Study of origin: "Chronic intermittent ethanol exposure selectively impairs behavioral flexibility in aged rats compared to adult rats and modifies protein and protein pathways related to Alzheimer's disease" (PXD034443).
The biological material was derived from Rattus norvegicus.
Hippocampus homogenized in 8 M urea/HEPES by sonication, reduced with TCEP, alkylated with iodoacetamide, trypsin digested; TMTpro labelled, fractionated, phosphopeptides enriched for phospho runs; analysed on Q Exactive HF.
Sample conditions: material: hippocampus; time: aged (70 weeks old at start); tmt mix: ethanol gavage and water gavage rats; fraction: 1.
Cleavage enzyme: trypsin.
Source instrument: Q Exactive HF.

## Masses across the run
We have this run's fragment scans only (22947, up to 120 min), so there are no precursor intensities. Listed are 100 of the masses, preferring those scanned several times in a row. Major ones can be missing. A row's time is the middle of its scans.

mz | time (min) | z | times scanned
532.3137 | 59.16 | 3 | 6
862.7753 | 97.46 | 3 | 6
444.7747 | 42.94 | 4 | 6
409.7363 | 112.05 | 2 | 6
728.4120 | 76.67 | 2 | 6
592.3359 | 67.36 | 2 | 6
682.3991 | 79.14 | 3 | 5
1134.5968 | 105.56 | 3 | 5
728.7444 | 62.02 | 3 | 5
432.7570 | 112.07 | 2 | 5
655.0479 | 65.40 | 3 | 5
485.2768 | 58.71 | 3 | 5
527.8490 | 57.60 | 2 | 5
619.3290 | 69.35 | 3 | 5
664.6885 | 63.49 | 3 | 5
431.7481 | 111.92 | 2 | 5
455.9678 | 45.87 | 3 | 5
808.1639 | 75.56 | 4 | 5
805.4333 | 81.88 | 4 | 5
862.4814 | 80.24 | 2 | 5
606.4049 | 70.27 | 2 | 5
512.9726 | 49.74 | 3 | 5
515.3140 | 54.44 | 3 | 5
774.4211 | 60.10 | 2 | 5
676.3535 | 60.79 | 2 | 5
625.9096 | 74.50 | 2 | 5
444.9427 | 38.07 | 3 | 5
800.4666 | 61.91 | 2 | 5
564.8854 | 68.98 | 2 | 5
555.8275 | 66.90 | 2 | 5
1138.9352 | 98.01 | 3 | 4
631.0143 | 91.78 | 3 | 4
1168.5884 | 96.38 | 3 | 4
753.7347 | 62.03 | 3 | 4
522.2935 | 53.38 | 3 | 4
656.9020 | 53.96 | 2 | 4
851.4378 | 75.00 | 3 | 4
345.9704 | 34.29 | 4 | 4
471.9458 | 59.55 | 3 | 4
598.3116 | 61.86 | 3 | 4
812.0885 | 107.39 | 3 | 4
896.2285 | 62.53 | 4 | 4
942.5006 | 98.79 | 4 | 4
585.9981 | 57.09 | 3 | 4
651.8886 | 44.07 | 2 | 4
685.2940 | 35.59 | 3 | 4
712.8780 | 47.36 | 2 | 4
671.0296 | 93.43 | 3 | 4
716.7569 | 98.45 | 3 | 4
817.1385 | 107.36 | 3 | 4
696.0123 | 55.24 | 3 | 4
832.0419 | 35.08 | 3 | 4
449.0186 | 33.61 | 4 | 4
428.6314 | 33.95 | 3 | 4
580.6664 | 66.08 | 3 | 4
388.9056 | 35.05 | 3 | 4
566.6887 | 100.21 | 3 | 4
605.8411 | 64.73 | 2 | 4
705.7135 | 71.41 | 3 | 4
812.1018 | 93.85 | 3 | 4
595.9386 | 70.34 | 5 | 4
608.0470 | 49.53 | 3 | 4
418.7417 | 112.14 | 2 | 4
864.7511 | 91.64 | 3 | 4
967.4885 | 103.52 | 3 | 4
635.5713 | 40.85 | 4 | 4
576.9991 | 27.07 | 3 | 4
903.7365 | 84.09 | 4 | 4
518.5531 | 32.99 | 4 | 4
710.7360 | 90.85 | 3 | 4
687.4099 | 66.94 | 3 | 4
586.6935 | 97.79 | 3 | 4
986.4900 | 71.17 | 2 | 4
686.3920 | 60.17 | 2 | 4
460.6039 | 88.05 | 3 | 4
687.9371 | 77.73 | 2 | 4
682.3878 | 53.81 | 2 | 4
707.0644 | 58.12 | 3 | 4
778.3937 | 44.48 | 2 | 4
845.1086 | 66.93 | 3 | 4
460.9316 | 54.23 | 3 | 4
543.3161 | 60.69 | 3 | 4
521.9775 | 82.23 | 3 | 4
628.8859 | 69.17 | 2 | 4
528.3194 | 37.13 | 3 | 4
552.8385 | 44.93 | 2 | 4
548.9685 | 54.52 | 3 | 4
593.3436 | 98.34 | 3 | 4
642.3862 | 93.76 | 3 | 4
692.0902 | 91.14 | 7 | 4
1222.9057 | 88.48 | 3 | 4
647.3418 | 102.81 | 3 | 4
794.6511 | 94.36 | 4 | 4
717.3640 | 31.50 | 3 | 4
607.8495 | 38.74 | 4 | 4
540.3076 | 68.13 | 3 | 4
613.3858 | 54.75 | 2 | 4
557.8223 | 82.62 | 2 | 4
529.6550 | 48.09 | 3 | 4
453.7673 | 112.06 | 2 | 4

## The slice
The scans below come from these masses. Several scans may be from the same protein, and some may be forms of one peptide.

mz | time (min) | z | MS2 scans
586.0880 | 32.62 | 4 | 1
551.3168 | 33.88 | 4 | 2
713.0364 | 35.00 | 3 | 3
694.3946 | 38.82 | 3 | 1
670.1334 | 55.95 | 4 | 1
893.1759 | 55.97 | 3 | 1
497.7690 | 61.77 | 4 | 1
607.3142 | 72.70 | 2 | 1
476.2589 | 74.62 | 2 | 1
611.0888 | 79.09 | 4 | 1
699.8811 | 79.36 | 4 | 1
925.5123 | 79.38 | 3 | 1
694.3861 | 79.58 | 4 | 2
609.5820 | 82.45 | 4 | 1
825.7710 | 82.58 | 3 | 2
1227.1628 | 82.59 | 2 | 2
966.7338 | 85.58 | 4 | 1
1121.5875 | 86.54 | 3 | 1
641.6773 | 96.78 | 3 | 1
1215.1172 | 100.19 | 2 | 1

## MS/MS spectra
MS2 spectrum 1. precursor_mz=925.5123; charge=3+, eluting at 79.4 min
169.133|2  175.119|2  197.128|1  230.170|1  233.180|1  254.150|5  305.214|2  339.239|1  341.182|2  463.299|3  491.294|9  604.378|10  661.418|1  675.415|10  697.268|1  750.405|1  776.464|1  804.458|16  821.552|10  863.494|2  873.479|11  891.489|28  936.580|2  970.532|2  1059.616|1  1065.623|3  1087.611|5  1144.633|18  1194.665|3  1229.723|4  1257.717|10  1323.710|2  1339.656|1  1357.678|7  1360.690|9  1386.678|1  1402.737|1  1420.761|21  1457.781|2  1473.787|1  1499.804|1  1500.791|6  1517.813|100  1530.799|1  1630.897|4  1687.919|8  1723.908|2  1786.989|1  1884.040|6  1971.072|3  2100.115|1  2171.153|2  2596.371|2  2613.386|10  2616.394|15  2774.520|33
What it could be:
#1 [TMTpro]-WLAESPVGLPPEEEDK[TMTpro]LTR (confident)
Protein: Microtubule-associated protein 1A (Map1a, P34926)
Fragment ions: y1+ 175.119, y4+ 821.552, y5+ 936.580, y6+ 1065.623, y7+ 1194.665, y8+ 1323.710, y9+ 1420.761, y10+ 1517.813, y11+ 1630.897, y12+ 1687.919, y13+ 1786.989, y14+ 1884.040, y15+ 1971.072, y16+ 2100.115, y17+ 2171.153, b1+ 491.294, b2+ 604.378, b3+ 675.415, b4+ 804.458, b5+ 891.489, b7+ 1087.611, b8+ 1144.633, b9+ 1257.717, y10-H2O+ 1499.804, y10-NH3+ 1500.791, y10-H2O++ 750.405, b5-H2O+ 873.479, b6-H2O+ 970.532, a1+ 463.299, a4+ 776.464, a5+ 863.494, a7+ 1059.616, a9+ 1229.723, precursor+ 2774.520, internal-PV-CO 169.133, internal-PV 197.128, internal-PVG 254.150, internal-SPVG 341.182, internal-DK[TMTpro]L 661.418, internal-PPEEED 697.268, cleaved tag 305.214

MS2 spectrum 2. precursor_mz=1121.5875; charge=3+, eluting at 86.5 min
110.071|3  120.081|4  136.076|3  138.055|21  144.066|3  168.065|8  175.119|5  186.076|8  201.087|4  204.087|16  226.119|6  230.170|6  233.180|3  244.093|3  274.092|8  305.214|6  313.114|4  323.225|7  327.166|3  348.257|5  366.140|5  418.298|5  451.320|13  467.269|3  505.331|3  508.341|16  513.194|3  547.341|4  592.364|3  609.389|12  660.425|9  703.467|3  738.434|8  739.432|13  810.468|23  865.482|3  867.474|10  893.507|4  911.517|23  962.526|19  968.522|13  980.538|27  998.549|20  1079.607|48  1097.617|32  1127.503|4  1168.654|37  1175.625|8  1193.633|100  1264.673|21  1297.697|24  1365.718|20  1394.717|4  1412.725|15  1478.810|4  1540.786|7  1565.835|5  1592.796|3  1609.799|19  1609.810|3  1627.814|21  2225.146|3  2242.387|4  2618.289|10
What it could be:
#1 [TMTpro]-LSSFATSVAEDQSVASLTAPQTEETGK[TMTpro] (confident)
Protein: Microtubule-associated protein 1A (Map1a, P34926)
Fragment ions: y1+ 451.320, y2+ 508.341, y3+ 609.389, y4+ 738.434, y5+ 867.474, y6+ 968.522, y8+ 1193.633, y9+ 1264.673, y10+ 1365.718, y11+ 1478.810, y12+ 1565.835, b1+ 418.298, b2+ 505.331, b3+ 592.364, b4+ 739.432, b5+ 810.468, b6+ 911.517, b7+ 998.549, b8+ 1097.617, b9+ 1168.654, b10+ 1297.697, b11+ 1412.725, b12+ 1540.786, b13+ 1627.814, y8-H2O+ 1175.625, b6-H2O+ 893.507, b7-H2O+ 980.538, b8-H2O+ 1079.607, b11-H2O+ 1394.717, b13-H2O+ 1609.799, internal-AE 201.087, internal-PQ 226.119, internal-DQ 244.093, internal-PQT 327.166, immonium F 120.081, cleaved tag 305.214

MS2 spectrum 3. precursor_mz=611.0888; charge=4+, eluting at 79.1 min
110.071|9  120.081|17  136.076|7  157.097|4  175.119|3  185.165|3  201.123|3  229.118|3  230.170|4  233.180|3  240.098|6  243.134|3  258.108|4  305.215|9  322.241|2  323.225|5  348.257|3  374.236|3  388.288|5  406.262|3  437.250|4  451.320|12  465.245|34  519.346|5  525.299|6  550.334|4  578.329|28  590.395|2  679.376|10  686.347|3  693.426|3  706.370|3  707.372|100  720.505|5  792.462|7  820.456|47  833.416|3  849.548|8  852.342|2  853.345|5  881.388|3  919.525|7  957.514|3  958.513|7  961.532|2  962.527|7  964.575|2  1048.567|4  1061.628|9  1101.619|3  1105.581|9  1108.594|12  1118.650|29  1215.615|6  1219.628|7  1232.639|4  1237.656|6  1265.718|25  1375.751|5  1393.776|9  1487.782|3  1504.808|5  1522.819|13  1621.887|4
What it could be:
#1 [TMTpro]-C[Carbamidomethyl]LELVEQFGPDELRK[TMTpro] (confident)
Protein: FAST kinase domain-containing protein 4 (Tbrg4, Q5M9G9)
Fragment ions: y1+ 451.320, y3+ 720.505, y4+ 849.548, y5+ 964.575, y6+ 1061.628, y7+ 1118.650, y8+ 1265.718, y9+ 1393.776, y10+ 1522.819, y11+ 1621.887, b1+ 465.245, b2+ 578.329, b3+ 707.372, b4+ 820.456, b5+ 919.525, b6+ 1048.567, y2-NH3+ 590.395, y7-NH3+ 1101.619, y10-H2O+ 1504.808, a1+ 437.250, a2+ 550.334, a3+ 679.376, a4+ 792.462, internal-VE-CO 201.123, internal-VE 229.118, internal-EQ-H2O 240.098, internal-LE 243.134, internal-EQ 258.108, immonium F 120.081, cleaved tag 305.215

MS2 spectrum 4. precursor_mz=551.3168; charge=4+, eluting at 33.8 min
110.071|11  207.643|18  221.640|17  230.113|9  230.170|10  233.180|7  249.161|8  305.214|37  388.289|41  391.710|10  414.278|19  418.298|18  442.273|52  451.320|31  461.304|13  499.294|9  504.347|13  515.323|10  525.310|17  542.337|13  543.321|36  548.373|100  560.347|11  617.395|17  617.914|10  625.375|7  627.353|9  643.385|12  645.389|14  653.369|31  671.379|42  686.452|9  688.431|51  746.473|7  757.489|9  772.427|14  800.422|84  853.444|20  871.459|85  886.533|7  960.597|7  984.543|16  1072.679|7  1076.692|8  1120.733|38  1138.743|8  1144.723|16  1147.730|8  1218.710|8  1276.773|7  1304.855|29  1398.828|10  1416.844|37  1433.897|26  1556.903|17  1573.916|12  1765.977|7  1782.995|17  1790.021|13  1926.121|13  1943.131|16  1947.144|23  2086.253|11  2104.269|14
What it could be:
#1 [TMTpro]-HTQEALK[TMTpro]AS[Phospho]PK[TMTpro] (confident)
Protein: Microtubule-associated protein 1A (Map1a, P34926)
Fragment ions: y1+ 451.320, y2+ 548.373, y5+ 1218.710, b1+ 442.273, b1++ 221.640, b2+ 543.321, b3+ 671.379, b4+ 800.422, b5+ 871.459, b6+ 984.543, b7+ 1416.844, y3-H3PO4+ 617.395, y4-H3PO4+ 688.431, y5-H3PO4+ 1120.733, y7-H3PO4+ 1304.855, y8-H3PO4+ 1433.897, b2-H2O+ 525.310, b3-H2O+ 653.369, b4-H2O++ 391.710, b5-H2O+ 853.444, b7-H2O+ 1398.828, b9-H3PO4+ 1556.903, a1+ 414.278, a2+ 515.323, a3+ 643.385, a4+ 772.427, internal-TQ 230.113, internal-K[TMTpro]A 504.347, internal-EALK[TMTpro] 746.473, immonium H 110.071, cleaved tag 305.214

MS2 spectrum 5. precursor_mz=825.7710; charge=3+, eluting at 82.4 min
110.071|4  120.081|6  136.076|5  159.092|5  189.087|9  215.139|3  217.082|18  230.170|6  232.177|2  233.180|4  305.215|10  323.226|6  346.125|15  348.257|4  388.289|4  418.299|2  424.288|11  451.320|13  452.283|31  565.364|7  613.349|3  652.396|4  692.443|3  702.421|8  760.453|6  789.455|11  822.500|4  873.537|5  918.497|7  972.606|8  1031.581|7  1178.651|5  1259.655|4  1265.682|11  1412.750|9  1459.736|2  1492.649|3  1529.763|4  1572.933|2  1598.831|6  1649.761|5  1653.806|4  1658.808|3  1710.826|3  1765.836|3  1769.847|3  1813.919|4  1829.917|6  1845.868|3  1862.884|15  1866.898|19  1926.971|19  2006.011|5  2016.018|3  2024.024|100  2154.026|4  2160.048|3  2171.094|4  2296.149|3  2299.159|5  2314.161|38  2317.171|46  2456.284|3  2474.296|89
What it could be:
#1 [TMTpro]-FPPGLEAAEQSAEGLGSGK[TMTpro], carrying a sodium ion in place of a proton (+21.982 Da) at an undetermined site (fairly confident)
Protein: Microtubule-associated protein 1A (Map1a, P34926)
Fragment ions: y1+ 451.320, y4+ 652.396, y6+ 822.500, y10+ 1259.655, y12+ 1459.736, y16+ 1829.917, y17+ 1926.971, y18+ 2024.024, b1+ 452.283, b13+ 1653.806, b14+ 1710.826, y18-H2O+ 2006.011, a1+ 424.288, immonium F 120.081, cleaved tag 305.215

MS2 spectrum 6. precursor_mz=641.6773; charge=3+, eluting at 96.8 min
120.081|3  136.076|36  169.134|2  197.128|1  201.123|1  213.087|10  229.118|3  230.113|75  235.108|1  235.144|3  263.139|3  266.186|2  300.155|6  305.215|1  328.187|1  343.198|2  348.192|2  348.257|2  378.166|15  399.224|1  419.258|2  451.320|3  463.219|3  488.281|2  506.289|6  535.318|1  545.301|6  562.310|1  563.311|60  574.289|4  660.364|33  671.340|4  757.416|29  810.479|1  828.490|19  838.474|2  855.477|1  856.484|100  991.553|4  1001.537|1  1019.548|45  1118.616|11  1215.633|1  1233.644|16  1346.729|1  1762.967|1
What it could be:
#1 [TMTpro]-GGSGPPVYVDLAYIPN (confident)
Protein: Microtubule-associated protein 1A (Map1a, P34926)
Fragment ions: y2+ 230.113, y3+ 343.198, b2+ 419.258, b3+ 506.289, b4+ 563.311, b5+ 660.364, b6+ 757.416, b7+ 856.484, b8+ 1019.548, b9+ 1118.616, b10+ 1233.644, b11+ 1346.729, y2-NH3+ 213.087, b3-H2O+ 488.281, b4-H2O+ 545.301, b7-H2O+ 838.474, b8-H2O+ 1001.537, b10-H2O+ 1215.633, a4+ 535.318, a7+ 828.490, a8+ 991.553, internal-PV-CO 169.134, internal-PV 197.128, internal-DL-CO 201.123, internal-DL 229.118, internal-AY 235.108, internal-VY-CO 235.144, internal-VY 263.139, internal-DLA 300.155, internal-VDL 328.187, internal-LAY 348.192, internal-YVD 378.166, internal-VDLA 399.224, internal-DLAY 463.219, internal-PVYVD 574.289, internal-PPVYVD 671.340, immonium Y 136.076, cleaved tag 305.215

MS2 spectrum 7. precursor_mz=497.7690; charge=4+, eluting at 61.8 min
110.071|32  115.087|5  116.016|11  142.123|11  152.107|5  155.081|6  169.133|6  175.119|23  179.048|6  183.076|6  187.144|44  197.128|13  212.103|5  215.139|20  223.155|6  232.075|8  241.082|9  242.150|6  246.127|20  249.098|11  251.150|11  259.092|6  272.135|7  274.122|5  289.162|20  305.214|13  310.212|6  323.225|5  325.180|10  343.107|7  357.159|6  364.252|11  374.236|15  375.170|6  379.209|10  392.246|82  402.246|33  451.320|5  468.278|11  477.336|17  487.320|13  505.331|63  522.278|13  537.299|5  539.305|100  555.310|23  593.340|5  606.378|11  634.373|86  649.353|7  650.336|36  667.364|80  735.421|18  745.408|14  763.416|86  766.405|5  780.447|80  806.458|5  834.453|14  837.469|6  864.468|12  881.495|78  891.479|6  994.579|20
What it could be:
#1 [TMTpro]-SIEEAC[Carbamidomethyl]LTLQHLNR (confident)
Protein: Microtubule-associated protein 1A (Map1a, P34926)
Fragment ions: y1+ 175.119, y2+ 289.162, y3+ 402.246, y4+ 539.305, y5+ 667.364, y6+ 780.447, y7+ 881.495, y8+ 994.579, b1+ 392.246, b2+ 505.331, b3+ 634.373, b4+ 763.416, b5+ 834.453, y2-NH3+ 272.135, y4-NH3+ 522.278, y5-NH3+ 650.336, y7-NH3+ 864.468, b2-H2O+ 487.320, b4-H2O+ 745.408, a1+ 364.252, a2+ 477.336, a3+ 606.378, a4+ 735.421, a5+ 806.458, internal-LT-CO 187.144, internal-LT-H2O 197.128, internal-LT 215.139, internal-HL-CO 223.155, internal-AC[Carbamidomethyl] 232.075, internal-EE-H2O 241.082, internal-LQ 242.150, internal-C[Carbamidomethyl]L-CO 246.127, internal-HL 251.150, internal-EE 259.092, internal-C[Carbamidomethyl]L 274.122, internal-C[Carbamidomethyl]LT-H2O 357.159, internal-C[Carbamidomethyl]LT 375.170, internal-LQH 379.209, immonium H 110.071, cleaved tag 305.214

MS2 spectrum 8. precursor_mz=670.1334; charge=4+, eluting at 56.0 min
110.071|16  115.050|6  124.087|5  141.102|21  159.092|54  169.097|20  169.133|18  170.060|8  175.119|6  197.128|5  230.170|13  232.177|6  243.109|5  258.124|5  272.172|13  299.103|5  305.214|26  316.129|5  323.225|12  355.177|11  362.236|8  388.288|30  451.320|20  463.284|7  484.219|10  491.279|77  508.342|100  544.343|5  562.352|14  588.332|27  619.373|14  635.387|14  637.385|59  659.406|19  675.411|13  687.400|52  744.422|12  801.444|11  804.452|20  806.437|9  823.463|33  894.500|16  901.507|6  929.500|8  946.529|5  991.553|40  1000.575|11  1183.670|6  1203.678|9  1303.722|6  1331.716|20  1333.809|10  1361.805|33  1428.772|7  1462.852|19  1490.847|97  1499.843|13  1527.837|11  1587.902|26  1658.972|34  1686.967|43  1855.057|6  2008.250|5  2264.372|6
What it could be:
#1 [TMTpro]-GEPVGGQK[TMTpro]EPVPAWEGK[TMTpro] (confident)
Protein: Microtubule-associated protein 1A (Map1a, P34926)
Fragment ions: y1+ 451.320, y2+ 508.342, y3+ 637.385, y4+ 823.463, y5+ 894.500, y6+ 991.553, b1+ 362.236, b2+ 491.279, b3+ 588.332, b4+ 687.400, b5+ 744.422, b6+ 801.444, b7+ 929.500, b8+ 1361.805, b9+ 1490.847, b10+ 1587.902, b11+ 1686.967, b13+ 1855.057, y3-H2O+ 619.373, y4-NH3+ 806.437, a2+ 463.284, a4+ 659.406, a7+ 901.507, a8+ 1333.809, a9+ 1462.852, a11+ 1658.972, internal-GG 115.050, internal-PA-CO 141.102, internal-PA 169.097, internal-PV-CO 169.133, internal-PV 197.128, internal-GGQ 243.109, internal-AW 258.124, internal-WE 316.129, internal-PAW 355.177, internal-PAWE 484.219, internal-K[TMTpro]E-H2O 544.343, internal-K[TMTpro]E 562.352, internal-GGQK[TMTpro] 675.411, immonium W 159.092, cleaved tag 305.214

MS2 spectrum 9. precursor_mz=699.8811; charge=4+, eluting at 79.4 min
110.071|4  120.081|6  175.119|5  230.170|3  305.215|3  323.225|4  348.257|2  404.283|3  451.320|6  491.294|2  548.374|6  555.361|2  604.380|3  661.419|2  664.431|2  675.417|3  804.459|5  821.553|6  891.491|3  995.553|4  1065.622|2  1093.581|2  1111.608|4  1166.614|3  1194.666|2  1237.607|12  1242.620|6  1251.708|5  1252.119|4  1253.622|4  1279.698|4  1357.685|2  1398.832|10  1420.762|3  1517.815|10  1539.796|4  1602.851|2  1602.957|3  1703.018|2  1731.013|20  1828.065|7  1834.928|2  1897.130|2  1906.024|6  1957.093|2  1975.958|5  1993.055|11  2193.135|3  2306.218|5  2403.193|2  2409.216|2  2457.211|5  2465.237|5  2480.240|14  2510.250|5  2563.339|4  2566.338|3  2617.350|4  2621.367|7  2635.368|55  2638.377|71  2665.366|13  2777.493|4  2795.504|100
What it could be: unknown

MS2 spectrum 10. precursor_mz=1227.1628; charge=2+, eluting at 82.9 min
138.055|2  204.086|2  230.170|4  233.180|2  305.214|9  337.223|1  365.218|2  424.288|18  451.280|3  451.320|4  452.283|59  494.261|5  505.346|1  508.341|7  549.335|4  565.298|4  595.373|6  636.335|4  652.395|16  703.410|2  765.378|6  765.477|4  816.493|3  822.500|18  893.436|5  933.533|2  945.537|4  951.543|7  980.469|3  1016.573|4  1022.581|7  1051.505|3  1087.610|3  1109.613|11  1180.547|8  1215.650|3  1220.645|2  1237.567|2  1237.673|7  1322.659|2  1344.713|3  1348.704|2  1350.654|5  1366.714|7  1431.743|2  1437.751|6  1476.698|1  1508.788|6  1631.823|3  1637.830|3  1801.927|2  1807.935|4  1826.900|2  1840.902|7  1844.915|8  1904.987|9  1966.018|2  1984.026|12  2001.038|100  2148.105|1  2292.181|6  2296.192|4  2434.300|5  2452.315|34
Compared with scan 5, this peptide measures about 21.98 Da lighter. Shared peaks include that scan's b1+, y1+, y4+ and y6+. Moved by the same mass: scan 5's b13+ to 1631.823, y10+ to 1237.673, y12+ to 1437.751, y16+ to 1807.935, y17+ to 1904.987.
What it could be:
#1 [TMTpro]-FPPGLEAAEQSAEGLGSGK[TMTpro] (confident)
Protein: Microtubule-associated protein 1A (Map1a, P34926)
Fragment ions: y1+ 451.320, y2+ 508.341, y3+ 595.373, y4+ 652.395, y5+ 765.477, y6+ 822.500, y7+ 951.543, y8+ 1022.581, y9+ 1109.613, y10+ 1237.673, y11+ 1366.714, y12+ 1437.751, y13+ 1508.788, y14+ 1637.830, y16+ 1807.935, y17+ 1904.987, b1+ 452.283, b2+ 549.335, b4+ 703.410, b5+ 816.493, b6+ 945.537, b7+ 1016.573, b8+ 1087.610, b10+ 1344.713, b11+ 1431.743, b13+ 1631.823, b15+ 1801.927, y7-H2O+ 933.533, y10-NH3+ 1220.645, y11-H2O+ 1348.704, y18-H2O+ 1984.026, a1+ 424.288, internal-PPGL 365.218, internal-PPGLE 494.261, internal-PPGLEA 565.298, cleaved tag 305.214

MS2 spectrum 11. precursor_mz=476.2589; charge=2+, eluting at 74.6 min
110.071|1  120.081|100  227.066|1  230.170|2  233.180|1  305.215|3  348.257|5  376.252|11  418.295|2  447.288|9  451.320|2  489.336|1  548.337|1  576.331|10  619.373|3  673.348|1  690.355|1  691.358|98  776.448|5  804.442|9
What it could be: not identified

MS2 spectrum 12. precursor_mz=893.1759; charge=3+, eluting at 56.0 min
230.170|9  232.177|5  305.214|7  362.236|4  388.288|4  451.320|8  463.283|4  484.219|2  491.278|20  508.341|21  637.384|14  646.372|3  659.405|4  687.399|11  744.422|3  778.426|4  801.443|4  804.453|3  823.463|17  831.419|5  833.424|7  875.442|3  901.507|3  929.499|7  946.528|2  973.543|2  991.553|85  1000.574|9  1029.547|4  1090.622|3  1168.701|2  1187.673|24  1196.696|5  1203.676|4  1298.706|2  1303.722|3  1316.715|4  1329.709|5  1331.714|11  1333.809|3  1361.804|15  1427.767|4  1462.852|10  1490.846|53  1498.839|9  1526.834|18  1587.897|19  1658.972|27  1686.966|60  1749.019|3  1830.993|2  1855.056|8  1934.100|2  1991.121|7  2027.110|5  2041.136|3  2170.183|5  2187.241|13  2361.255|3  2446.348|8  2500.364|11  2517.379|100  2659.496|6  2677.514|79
Same neutral mass as scan 8, at another charge and at about the same time. Recurring here: scan 8's b10+, b11+, b13+, y1+, y2+, y3+, y4+ and y6+.
What it could be:
#1 [TMTpro]-GEPVGGQK[TMTpro]EPVPAWEGK[TMTpro] (confident)
Protein: Microtubule-associated protein 1A (Map1a, P34926)
Fragment ions: y1+ 451.320, y2+ 508.341, y3+ 637.384, y4+ 823.463, y6+ 991.553, y7+ 1090.622, y8+ 1187.673, y9+ 1316.715, y10+ 1749.019, y12+ 1934.100, y13+ 1991.121, y15+ 2187.241, b1+ 362.236, b2+ 491.278, b4+ 687.399, b5+ 744.422, b6+ 801.443, b7+ 929.499, b8+ 1361.804, b9+ 1490.846, b10+ 1587.897, b11+ 1686.966, b13+ 1855.056, b14+ 2041.136, b15+ 2170.183, y6-H2O+ 973.543, y9-H2O+ 1298.706, a2+ 463.283, a4+ 659.405, a7+ 901.507, a8+ 1333.809, a9+ 1462.852, a11+ 1658.972, precursor+ 2677.514, internal-PAWE 484.219, cleaved tag 305.214

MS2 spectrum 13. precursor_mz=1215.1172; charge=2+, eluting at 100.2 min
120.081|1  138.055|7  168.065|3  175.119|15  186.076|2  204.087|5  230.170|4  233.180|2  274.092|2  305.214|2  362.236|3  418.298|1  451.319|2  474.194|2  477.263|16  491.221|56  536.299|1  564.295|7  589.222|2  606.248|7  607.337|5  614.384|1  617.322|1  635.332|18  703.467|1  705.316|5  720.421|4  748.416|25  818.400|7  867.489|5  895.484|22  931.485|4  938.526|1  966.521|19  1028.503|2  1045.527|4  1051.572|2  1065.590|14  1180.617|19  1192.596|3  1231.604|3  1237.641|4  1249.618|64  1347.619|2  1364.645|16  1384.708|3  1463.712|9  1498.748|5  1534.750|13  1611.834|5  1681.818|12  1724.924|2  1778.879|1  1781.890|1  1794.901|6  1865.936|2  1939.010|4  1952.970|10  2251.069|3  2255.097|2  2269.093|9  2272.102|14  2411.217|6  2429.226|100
What it could be:
#1 [TMTpro]-GDSALFAVN[Deamidated]GFNILVDGGSDR (confident)
Protein: Microtubule-associated protein 1A (Map1a, P34926)
Fragment ions: y1+ 175.119, y5+ 491.221, y6+ 606.248, y7+ 705.316, y8+ 818.400, y9+ 931.485, y10+ 1045.527, y11+ 1192.596, y12+ 1249.618, y13+ 1364.645, y14+ 1463.712, y15+ 1534.750, y16+ 1681.818, y17+ 1794.901, y18+ 1865.936, y19+ 1952.970, b1+ 362.236, b2+ 477.263, b3+ 564.295, b4+ 635.332, b5+ 748.416, b6+ 895.484, b7+ 966.521, b8+ 1065.590, b9+ 1180.617, b10+ 1237.641, b11+ 1384.708, b12+ 1498.748, b13+ 1611.834, b14+ 1724.924, b16+ 1939.010, b20+ 2255.097, y5-NH3+ 474.194, y6-NH3+ 589.222, y10-NH3+ 1028.503, y12-H2O+ 1231.604, y13-NH3+ 1347.619, b4-H2O+ 617.322, a3+ 536.299, a4+ 607.337, a5+ 720.421, a6+ 867.489, a7+ 938.526, precursor+ 2429.226, immonium F 120.081, cleaved tag 305.214

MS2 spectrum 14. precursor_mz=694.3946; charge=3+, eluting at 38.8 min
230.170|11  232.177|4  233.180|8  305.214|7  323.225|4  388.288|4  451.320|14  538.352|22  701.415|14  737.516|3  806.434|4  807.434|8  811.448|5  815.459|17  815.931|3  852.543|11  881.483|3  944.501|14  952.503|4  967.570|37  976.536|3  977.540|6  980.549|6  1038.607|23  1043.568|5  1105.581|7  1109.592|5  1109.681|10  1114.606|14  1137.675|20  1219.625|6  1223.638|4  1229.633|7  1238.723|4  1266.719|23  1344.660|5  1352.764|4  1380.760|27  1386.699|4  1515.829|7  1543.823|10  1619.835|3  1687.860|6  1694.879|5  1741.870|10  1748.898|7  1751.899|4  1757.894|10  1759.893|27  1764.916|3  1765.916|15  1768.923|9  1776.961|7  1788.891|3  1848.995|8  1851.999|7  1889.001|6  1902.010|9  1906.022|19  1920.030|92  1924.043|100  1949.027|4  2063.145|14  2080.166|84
What it could be:
#1 [TMTpro]-K[TMTpro]DDAVENYSK[TMTpro] (confident)
Protein: Spermatid perinuclear RNA-binding protein (Strbp, A0ABK0M762)
Fragment ions: y1+ 451.320, y2+ 538.352, y3+ 701.415, y4+ 815.459, y5+ 944.501, y6+ 1043.568, y7+ 1114.606, y8+ 1229.633, y9+ 1344.660, b1+ 737.516, b2+ 852.543, b3+ 967.570, b4+ 1038.607, b5+ 1137.675, b6+ 1266.719, b7+ 1380.760, b8+ 1543.823, b9++ 815.931, a5+ 1109.681, a6+ 1238.723, a7+ 1352.764, a8+ 1515.829, cleaved tag 305.214

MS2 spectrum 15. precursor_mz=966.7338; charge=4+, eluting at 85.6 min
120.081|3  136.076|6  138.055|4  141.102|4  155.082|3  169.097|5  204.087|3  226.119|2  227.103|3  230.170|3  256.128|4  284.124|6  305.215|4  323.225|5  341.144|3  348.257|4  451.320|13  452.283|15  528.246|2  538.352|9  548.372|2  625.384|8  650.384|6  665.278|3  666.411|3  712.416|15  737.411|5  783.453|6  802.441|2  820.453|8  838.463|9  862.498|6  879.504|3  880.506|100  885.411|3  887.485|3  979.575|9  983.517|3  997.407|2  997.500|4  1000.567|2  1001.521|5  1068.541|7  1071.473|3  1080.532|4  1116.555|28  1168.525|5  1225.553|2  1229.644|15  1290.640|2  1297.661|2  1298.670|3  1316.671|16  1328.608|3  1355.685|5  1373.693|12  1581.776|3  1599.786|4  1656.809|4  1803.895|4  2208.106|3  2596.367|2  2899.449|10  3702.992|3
What it could be:
#1 [TMTpro]-FPTSTYDLSGPEGPGPFEASQAADSAVPASSSK[TMTpro] (confident)
Protein: Microtubule-associated protein 1A (Map1a, P34926)
Fragment ions: y1+ 451.320, y2+ 538.352, y3+ 625.384, y4+ 712.416, y5+ 783.453, y6+ 880.506, y7+ 979.575, y20+ 2208.106, b1+ 452.283, b3+ 650.384, b4+ 737.411, b5+ 838.463, b6+ 1001.521, b7+ 1116.555, b8+ 1229.644, b9+ 1316.671, b10+ 1373.693, b12+ 1599.786, b13+ 1656.809, y6-H2O+ 862.498, b5-H2O+ 820.453, b6-H2O+ 983.517, b9-H2O+ 1298.670, b10-H2O+ 1355.685, b12-H2O+ 1581.776, internal-PA-CO 141.102, internal-GP 155.082, internal-PA 169.097, internal-PE 227.103, internal-PAS 256.128, internal-GPE 284.124, internal-GPEG 341.144, internal-PGPFE 528.246, internal-PTSTYD 665.278, immonium F 120.081, immonium Y 136.076, cleaved tag 305.215

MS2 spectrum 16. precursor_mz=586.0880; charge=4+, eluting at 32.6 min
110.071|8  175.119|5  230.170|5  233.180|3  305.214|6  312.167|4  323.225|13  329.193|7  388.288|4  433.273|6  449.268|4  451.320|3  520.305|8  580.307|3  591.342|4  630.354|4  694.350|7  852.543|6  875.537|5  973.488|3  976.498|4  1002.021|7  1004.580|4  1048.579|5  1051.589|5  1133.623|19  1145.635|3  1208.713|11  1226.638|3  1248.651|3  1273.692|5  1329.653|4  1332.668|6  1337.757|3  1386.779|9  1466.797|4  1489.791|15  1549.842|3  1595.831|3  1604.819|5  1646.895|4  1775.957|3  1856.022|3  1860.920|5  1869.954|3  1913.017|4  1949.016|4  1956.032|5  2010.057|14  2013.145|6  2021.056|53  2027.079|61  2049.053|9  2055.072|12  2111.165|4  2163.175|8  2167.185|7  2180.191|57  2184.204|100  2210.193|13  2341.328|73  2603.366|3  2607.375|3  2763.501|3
What it could be:
#1 [TMTpro]-K[TMTpro]DGALDEENK[TMTpro]PGR (confident)
Protein: Microtubule-associated protein 1A (Map1a, P34926)
Fragment ions: y1+ 175.119, y3+ 329.193, y5+ 875.537, y6+ 1004.580, y7+ 1133.623, y8+ 1248.651, y11+ 1489.791, y12+ 1604.819, b2+ 852.543, b6+ 1208.713, b7+ 1337.757, b8+ 1466.797, b10+ 2013.145, y3-NH3+ 312.167, precursor+ 2341.328, cleaved tag 305.214

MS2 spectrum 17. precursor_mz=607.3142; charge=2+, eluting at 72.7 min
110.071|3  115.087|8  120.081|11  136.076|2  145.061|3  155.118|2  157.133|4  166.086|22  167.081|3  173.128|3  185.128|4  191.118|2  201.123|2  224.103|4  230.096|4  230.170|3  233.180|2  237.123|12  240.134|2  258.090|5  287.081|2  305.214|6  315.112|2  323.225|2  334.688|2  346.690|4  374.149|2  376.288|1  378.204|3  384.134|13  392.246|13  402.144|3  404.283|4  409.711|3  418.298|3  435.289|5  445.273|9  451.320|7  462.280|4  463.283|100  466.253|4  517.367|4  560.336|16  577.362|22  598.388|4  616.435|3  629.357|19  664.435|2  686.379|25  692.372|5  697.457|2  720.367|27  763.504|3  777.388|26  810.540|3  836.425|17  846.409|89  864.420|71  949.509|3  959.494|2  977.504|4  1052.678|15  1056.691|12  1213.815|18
What it could be:
#1 [TMTpro]-SAPC[Carbamidomethyl]GSLAF (confident)
Protein: Microtubule-associated protein 1A (Map1a, P34926)
Fragment ions: y1+ 166.086, y2+ 237.123, b1+ 392.246, b2+ 463.283, b3+ 560.336, b4+ 720.367, b5+ 777.388, b6+ 864.420, b7+ 977.504, b2-H2O+ 445.273, b6-H2O+ 846.409, b7-H2O+ 959.494, a2+ 435.289, a4+ 692.372, a6+ 836.425, a7+ 949.509, internal-GS 145.061, internal-LA-CO 157.133, internal-SL-CO 173.128, internal-LA 185.128, internal-SL 201.123, internal-PC[Carbamidomethyl]-CO 230.096, internal-PC[Carbamidomethyl] 258.090, internal-PC[Carbamidomethyl]G 315.112, internal-PC[Carbamidomethyl]GS 402.144, immonium F 120.081, cleaved tag 305.214

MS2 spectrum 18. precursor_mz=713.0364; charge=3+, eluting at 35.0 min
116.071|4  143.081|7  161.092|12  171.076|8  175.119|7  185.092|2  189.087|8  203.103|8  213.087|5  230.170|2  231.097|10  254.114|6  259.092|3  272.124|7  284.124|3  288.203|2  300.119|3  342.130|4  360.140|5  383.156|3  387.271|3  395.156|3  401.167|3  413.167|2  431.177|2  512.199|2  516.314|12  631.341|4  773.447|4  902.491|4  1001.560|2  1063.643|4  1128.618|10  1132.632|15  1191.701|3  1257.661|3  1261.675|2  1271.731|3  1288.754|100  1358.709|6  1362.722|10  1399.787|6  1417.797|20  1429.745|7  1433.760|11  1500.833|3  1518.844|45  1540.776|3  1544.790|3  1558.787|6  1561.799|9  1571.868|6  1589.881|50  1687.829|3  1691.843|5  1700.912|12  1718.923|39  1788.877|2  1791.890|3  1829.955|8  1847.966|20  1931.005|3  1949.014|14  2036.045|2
What it could be:
#1 TSTEEATEPQK[TMTpro]DEVLR (confident)
Protein: Microtubule-associated protein 1A (Map1a, P34926)
Fragment ions: y1+ 175.119, y2+ 288.203, y3+ 387.271, y4+ 516.314, y5+ 631.341, y6+ 1063.643, y7+ 1191.701, y8+ 1288.754, y9+ 1417.797, y10+ 1518.844, y11+ 1589.881, y12+ 1718.923, y13+ 1847.966, y14+ 1949.014, y15+ 2036.045, b2+ 189.087, y8-NH3+ 1271.731, y9-H2O+ 1399.787, y10-H2O+ 1500.833, y11-H2O+ 1571.868, y12-H2O+ 1700.912, y13-H2O+ 1829.955, y14-H2O+ 1931.005, b2-H2O+ 171.076, b3-H2O+ 272.124, b4-H2O+ 401.167, a2+ 161.092, internal-TE-CO 203.103, internal-TE-H2O 213.087, internal-TE 231.097, internal-EE 259.092, internal-TEE-H2O 342.130, internal-TEE 360.140, internal-TEEA 431.177, internal-PQK[TMTpro]D 773.447, internal-PQK[TMTpro]DE 902.491, internal-PQK[TMTpro]DEV 1001.560

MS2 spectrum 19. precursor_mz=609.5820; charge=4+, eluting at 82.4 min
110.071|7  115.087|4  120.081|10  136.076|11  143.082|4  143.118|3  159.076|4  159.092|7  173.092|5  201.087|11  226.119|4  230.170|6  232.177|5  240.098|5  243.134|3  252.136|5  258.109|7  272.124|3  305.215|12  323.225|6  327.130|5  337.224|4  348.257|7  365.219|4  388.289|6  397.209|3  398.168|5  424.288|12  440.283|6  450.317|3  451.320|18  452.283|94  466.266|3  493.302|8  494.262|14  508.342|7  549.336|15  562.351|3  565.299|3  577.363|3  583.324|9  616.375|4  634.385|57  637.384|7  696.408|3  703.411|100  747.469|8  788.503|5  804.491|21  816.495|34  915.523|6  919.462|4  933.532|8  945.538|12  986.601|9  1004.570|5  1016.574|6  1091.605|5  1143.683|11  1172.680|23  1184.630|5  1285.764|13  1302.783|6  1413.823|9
Compared with scan 10, the neutral mass is about 18.01 Da lighter. The peaks in common include scan 10's b1+, b2+, b4+, b5+, b6+, b7+, y1+ and y2+. Moved by the same mass: scan 10's y3+ to 577.363, y4+ to 634.385, y5+ to 747.469, y6+ to 804.491, y7+ to 933.532.
What it could be:
#1 [TMTpro]-FPPGLEAAEQSAEGLGS[Dehydrated]GK[TMTpro] (fairly confident)
Protein: Microtubule-associated protein 1A (Map1a, P34926)
Fragment ions: y1+ 451.320, y2+ 508.342, y3+ 577.363, y4+ 634.385, y5+ 747.469, y6+ 804.491, y7+ 933.532, y8+ 1004.570, y9+ 1091.605, b1+ 452.283, b2+ 549.336, b4+ 703.411, b5+ 816.495, b6+ 945.538, b7+ 1016.574, y4-H2O+ 616.375, y7-H2O+ 915.523, a1+ 424.288, a5+ 788.503, internal-AA-CO 115.087, internal-AA 143.082, internal-SA 159.076, internal-EA-CO 173.092, internal-EA 201.087, internal-EQ-H2O 240.098, internal-LE 243.134, internal-PPG 252.136, internal-EQ 258.109, internal-EAA 272.124, internal-PPGL 365.219, internal-PGLE 397.209, internal-PPGLE 494.262, internal-PPGLEA 565.299, immonium F 120.081, cleaved tag 305.215

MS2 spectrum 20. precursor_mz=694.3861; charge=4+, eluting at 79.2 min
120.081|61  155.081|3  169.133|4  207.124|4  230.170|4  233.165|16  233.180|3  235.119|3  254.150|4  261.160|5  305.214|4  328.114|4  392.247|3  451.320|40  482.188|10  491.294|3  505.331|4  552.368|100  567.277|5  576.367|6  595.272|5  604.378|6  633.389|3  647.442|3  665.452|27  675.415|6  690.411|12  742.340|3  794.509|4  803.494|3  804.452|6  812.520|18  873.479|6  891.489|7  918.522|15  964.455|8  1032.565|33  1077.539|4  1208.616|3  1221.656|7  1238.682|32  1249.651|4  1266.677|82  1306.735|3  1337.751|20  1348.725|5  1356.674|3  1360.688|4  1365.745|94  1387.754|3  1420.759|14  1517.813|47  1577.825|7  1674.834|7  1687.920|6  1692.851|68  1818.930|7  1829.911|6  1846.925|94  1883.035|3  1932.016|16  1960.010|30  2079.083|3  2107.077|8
The same neutral mass as scan 1, in a different charge state and at about the same time. Shared peaks include that scan's b1+, b2+, b3+, b4+, b5+, y9+, y10+ and y12+.
What it could be:
#1 [TMTpro]-WLAESPVGLPPEEEDK[TMTpro]LTR (fairly confident)
Protein: Microtubule-associated protein 1A (Map1a, P34926)
Fragment ions: y9+ 1420.759, y10+ 1517.813, y12+ 1687.920, b1+ 491.294, b2+ 604.378, b3+ 675.415, b4+ 804.452, b5+ 891.489, b5-H2O+ 873.479, cleaved tag 305.214

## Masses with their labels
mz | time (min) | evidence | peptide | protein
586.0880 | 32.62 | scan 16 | [TMTpro]-K[TMTpro]DGALDEENK[TMTpro]PGR | Map1a
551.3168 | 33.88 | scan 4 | [TMTpro]-HTQEALK[TMTpro]AS[Phospho]PK[TMTpro] | Map1a
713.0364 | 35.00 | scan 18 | TSTEEATEPQK[TMTpro]DEVLR | Map1a
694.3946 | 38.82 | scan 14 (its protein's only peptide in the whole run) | [TMTpro]-K[TMTpro]DDAVENYSK[TMTpro] | Strbp (rests on one peptide)
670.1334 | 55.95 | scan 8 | [TMTpro]-GEPVGGQK[TMTpro]EPVPAWEGK[TMTpro] | Map1a
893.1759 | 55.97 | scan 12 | [TMTpro]-GEPVGGQK[TMTpro]EPVPAWEGK[TMTpro] | Map1a
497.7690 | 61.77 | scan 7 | [TMTpro]-SIEEAC[Carbamidomethyl]LTLQHLNR | Map1a
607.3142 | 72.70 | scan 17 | [TMTpro]-SAPC[Carbamidomethyl]GSLAF | Map1a
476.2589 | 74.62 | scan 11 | no label | -
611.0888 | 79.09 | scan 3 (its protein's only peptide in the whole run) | [TMTpro]-C[Carbamidomethyl]LELVEQFGPDELRK[TMTpro] | Tbrg4 (rests on one peptide)
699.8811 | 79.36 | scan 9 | no label | -
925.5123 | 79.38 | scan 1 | [TMTpro]-WLAESPVGLPPEEEDK[TMTpro]LTR | Map1a
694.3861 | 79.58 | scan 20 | [TMTpro]-WLAESPVGLPPEEEDK[TMTpro]LTR | Map1a
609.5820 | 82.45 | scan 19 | [TMTpro]-FPPGLEAAEQSAEGLGS[Dehydrated]GK[TMTpro] | Map1a
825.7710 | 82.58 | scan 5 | [TMTpro]-FPPGLEAAEQSAEGLGSGK[TMTpro] + a sodium ion in place of a proton (+21.982 Da) (site open) | Map1a
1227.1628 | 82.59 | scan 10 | [TMTpro]-FPPGLEAAEQSAEGLGSGK[TMTpro] | Map1a
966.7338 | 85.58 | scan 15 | [TMTpro]-FPTSTYDLSGPEGPGPFEASQAADSAVPASSSK[TMTpro] | Map1a
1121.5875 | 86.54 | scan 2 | [TMTpro]-LSSFATSVAEDQSVASLTAPQTEETGK[TMTpro] | Map1a
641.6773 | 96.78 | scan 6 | [TMTpro]-GGSGPPVYVDLAYIPN | Map1a
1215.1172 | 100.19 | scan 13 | [TMTpro]-GDSALFAVN[Deamidated]GFNILVDGGSDR | Map1a

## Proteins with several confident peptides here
- Scans 1, 2, 4, 5, 6, 7, 8, 10, 12, 13, 15, 16, 17, 18, 19 and 20: 12 peptides of Microtubule-associated protein 1A (Map1a, P34926). These scans cover residues 48-68, 155-168, 682-692, 766-798, 836-862, 1112-1127, 1358-1370, 1626-1642, 1738-1756, 2157-2165, 2244-2262 and 2656-2671 of its 2774 residues.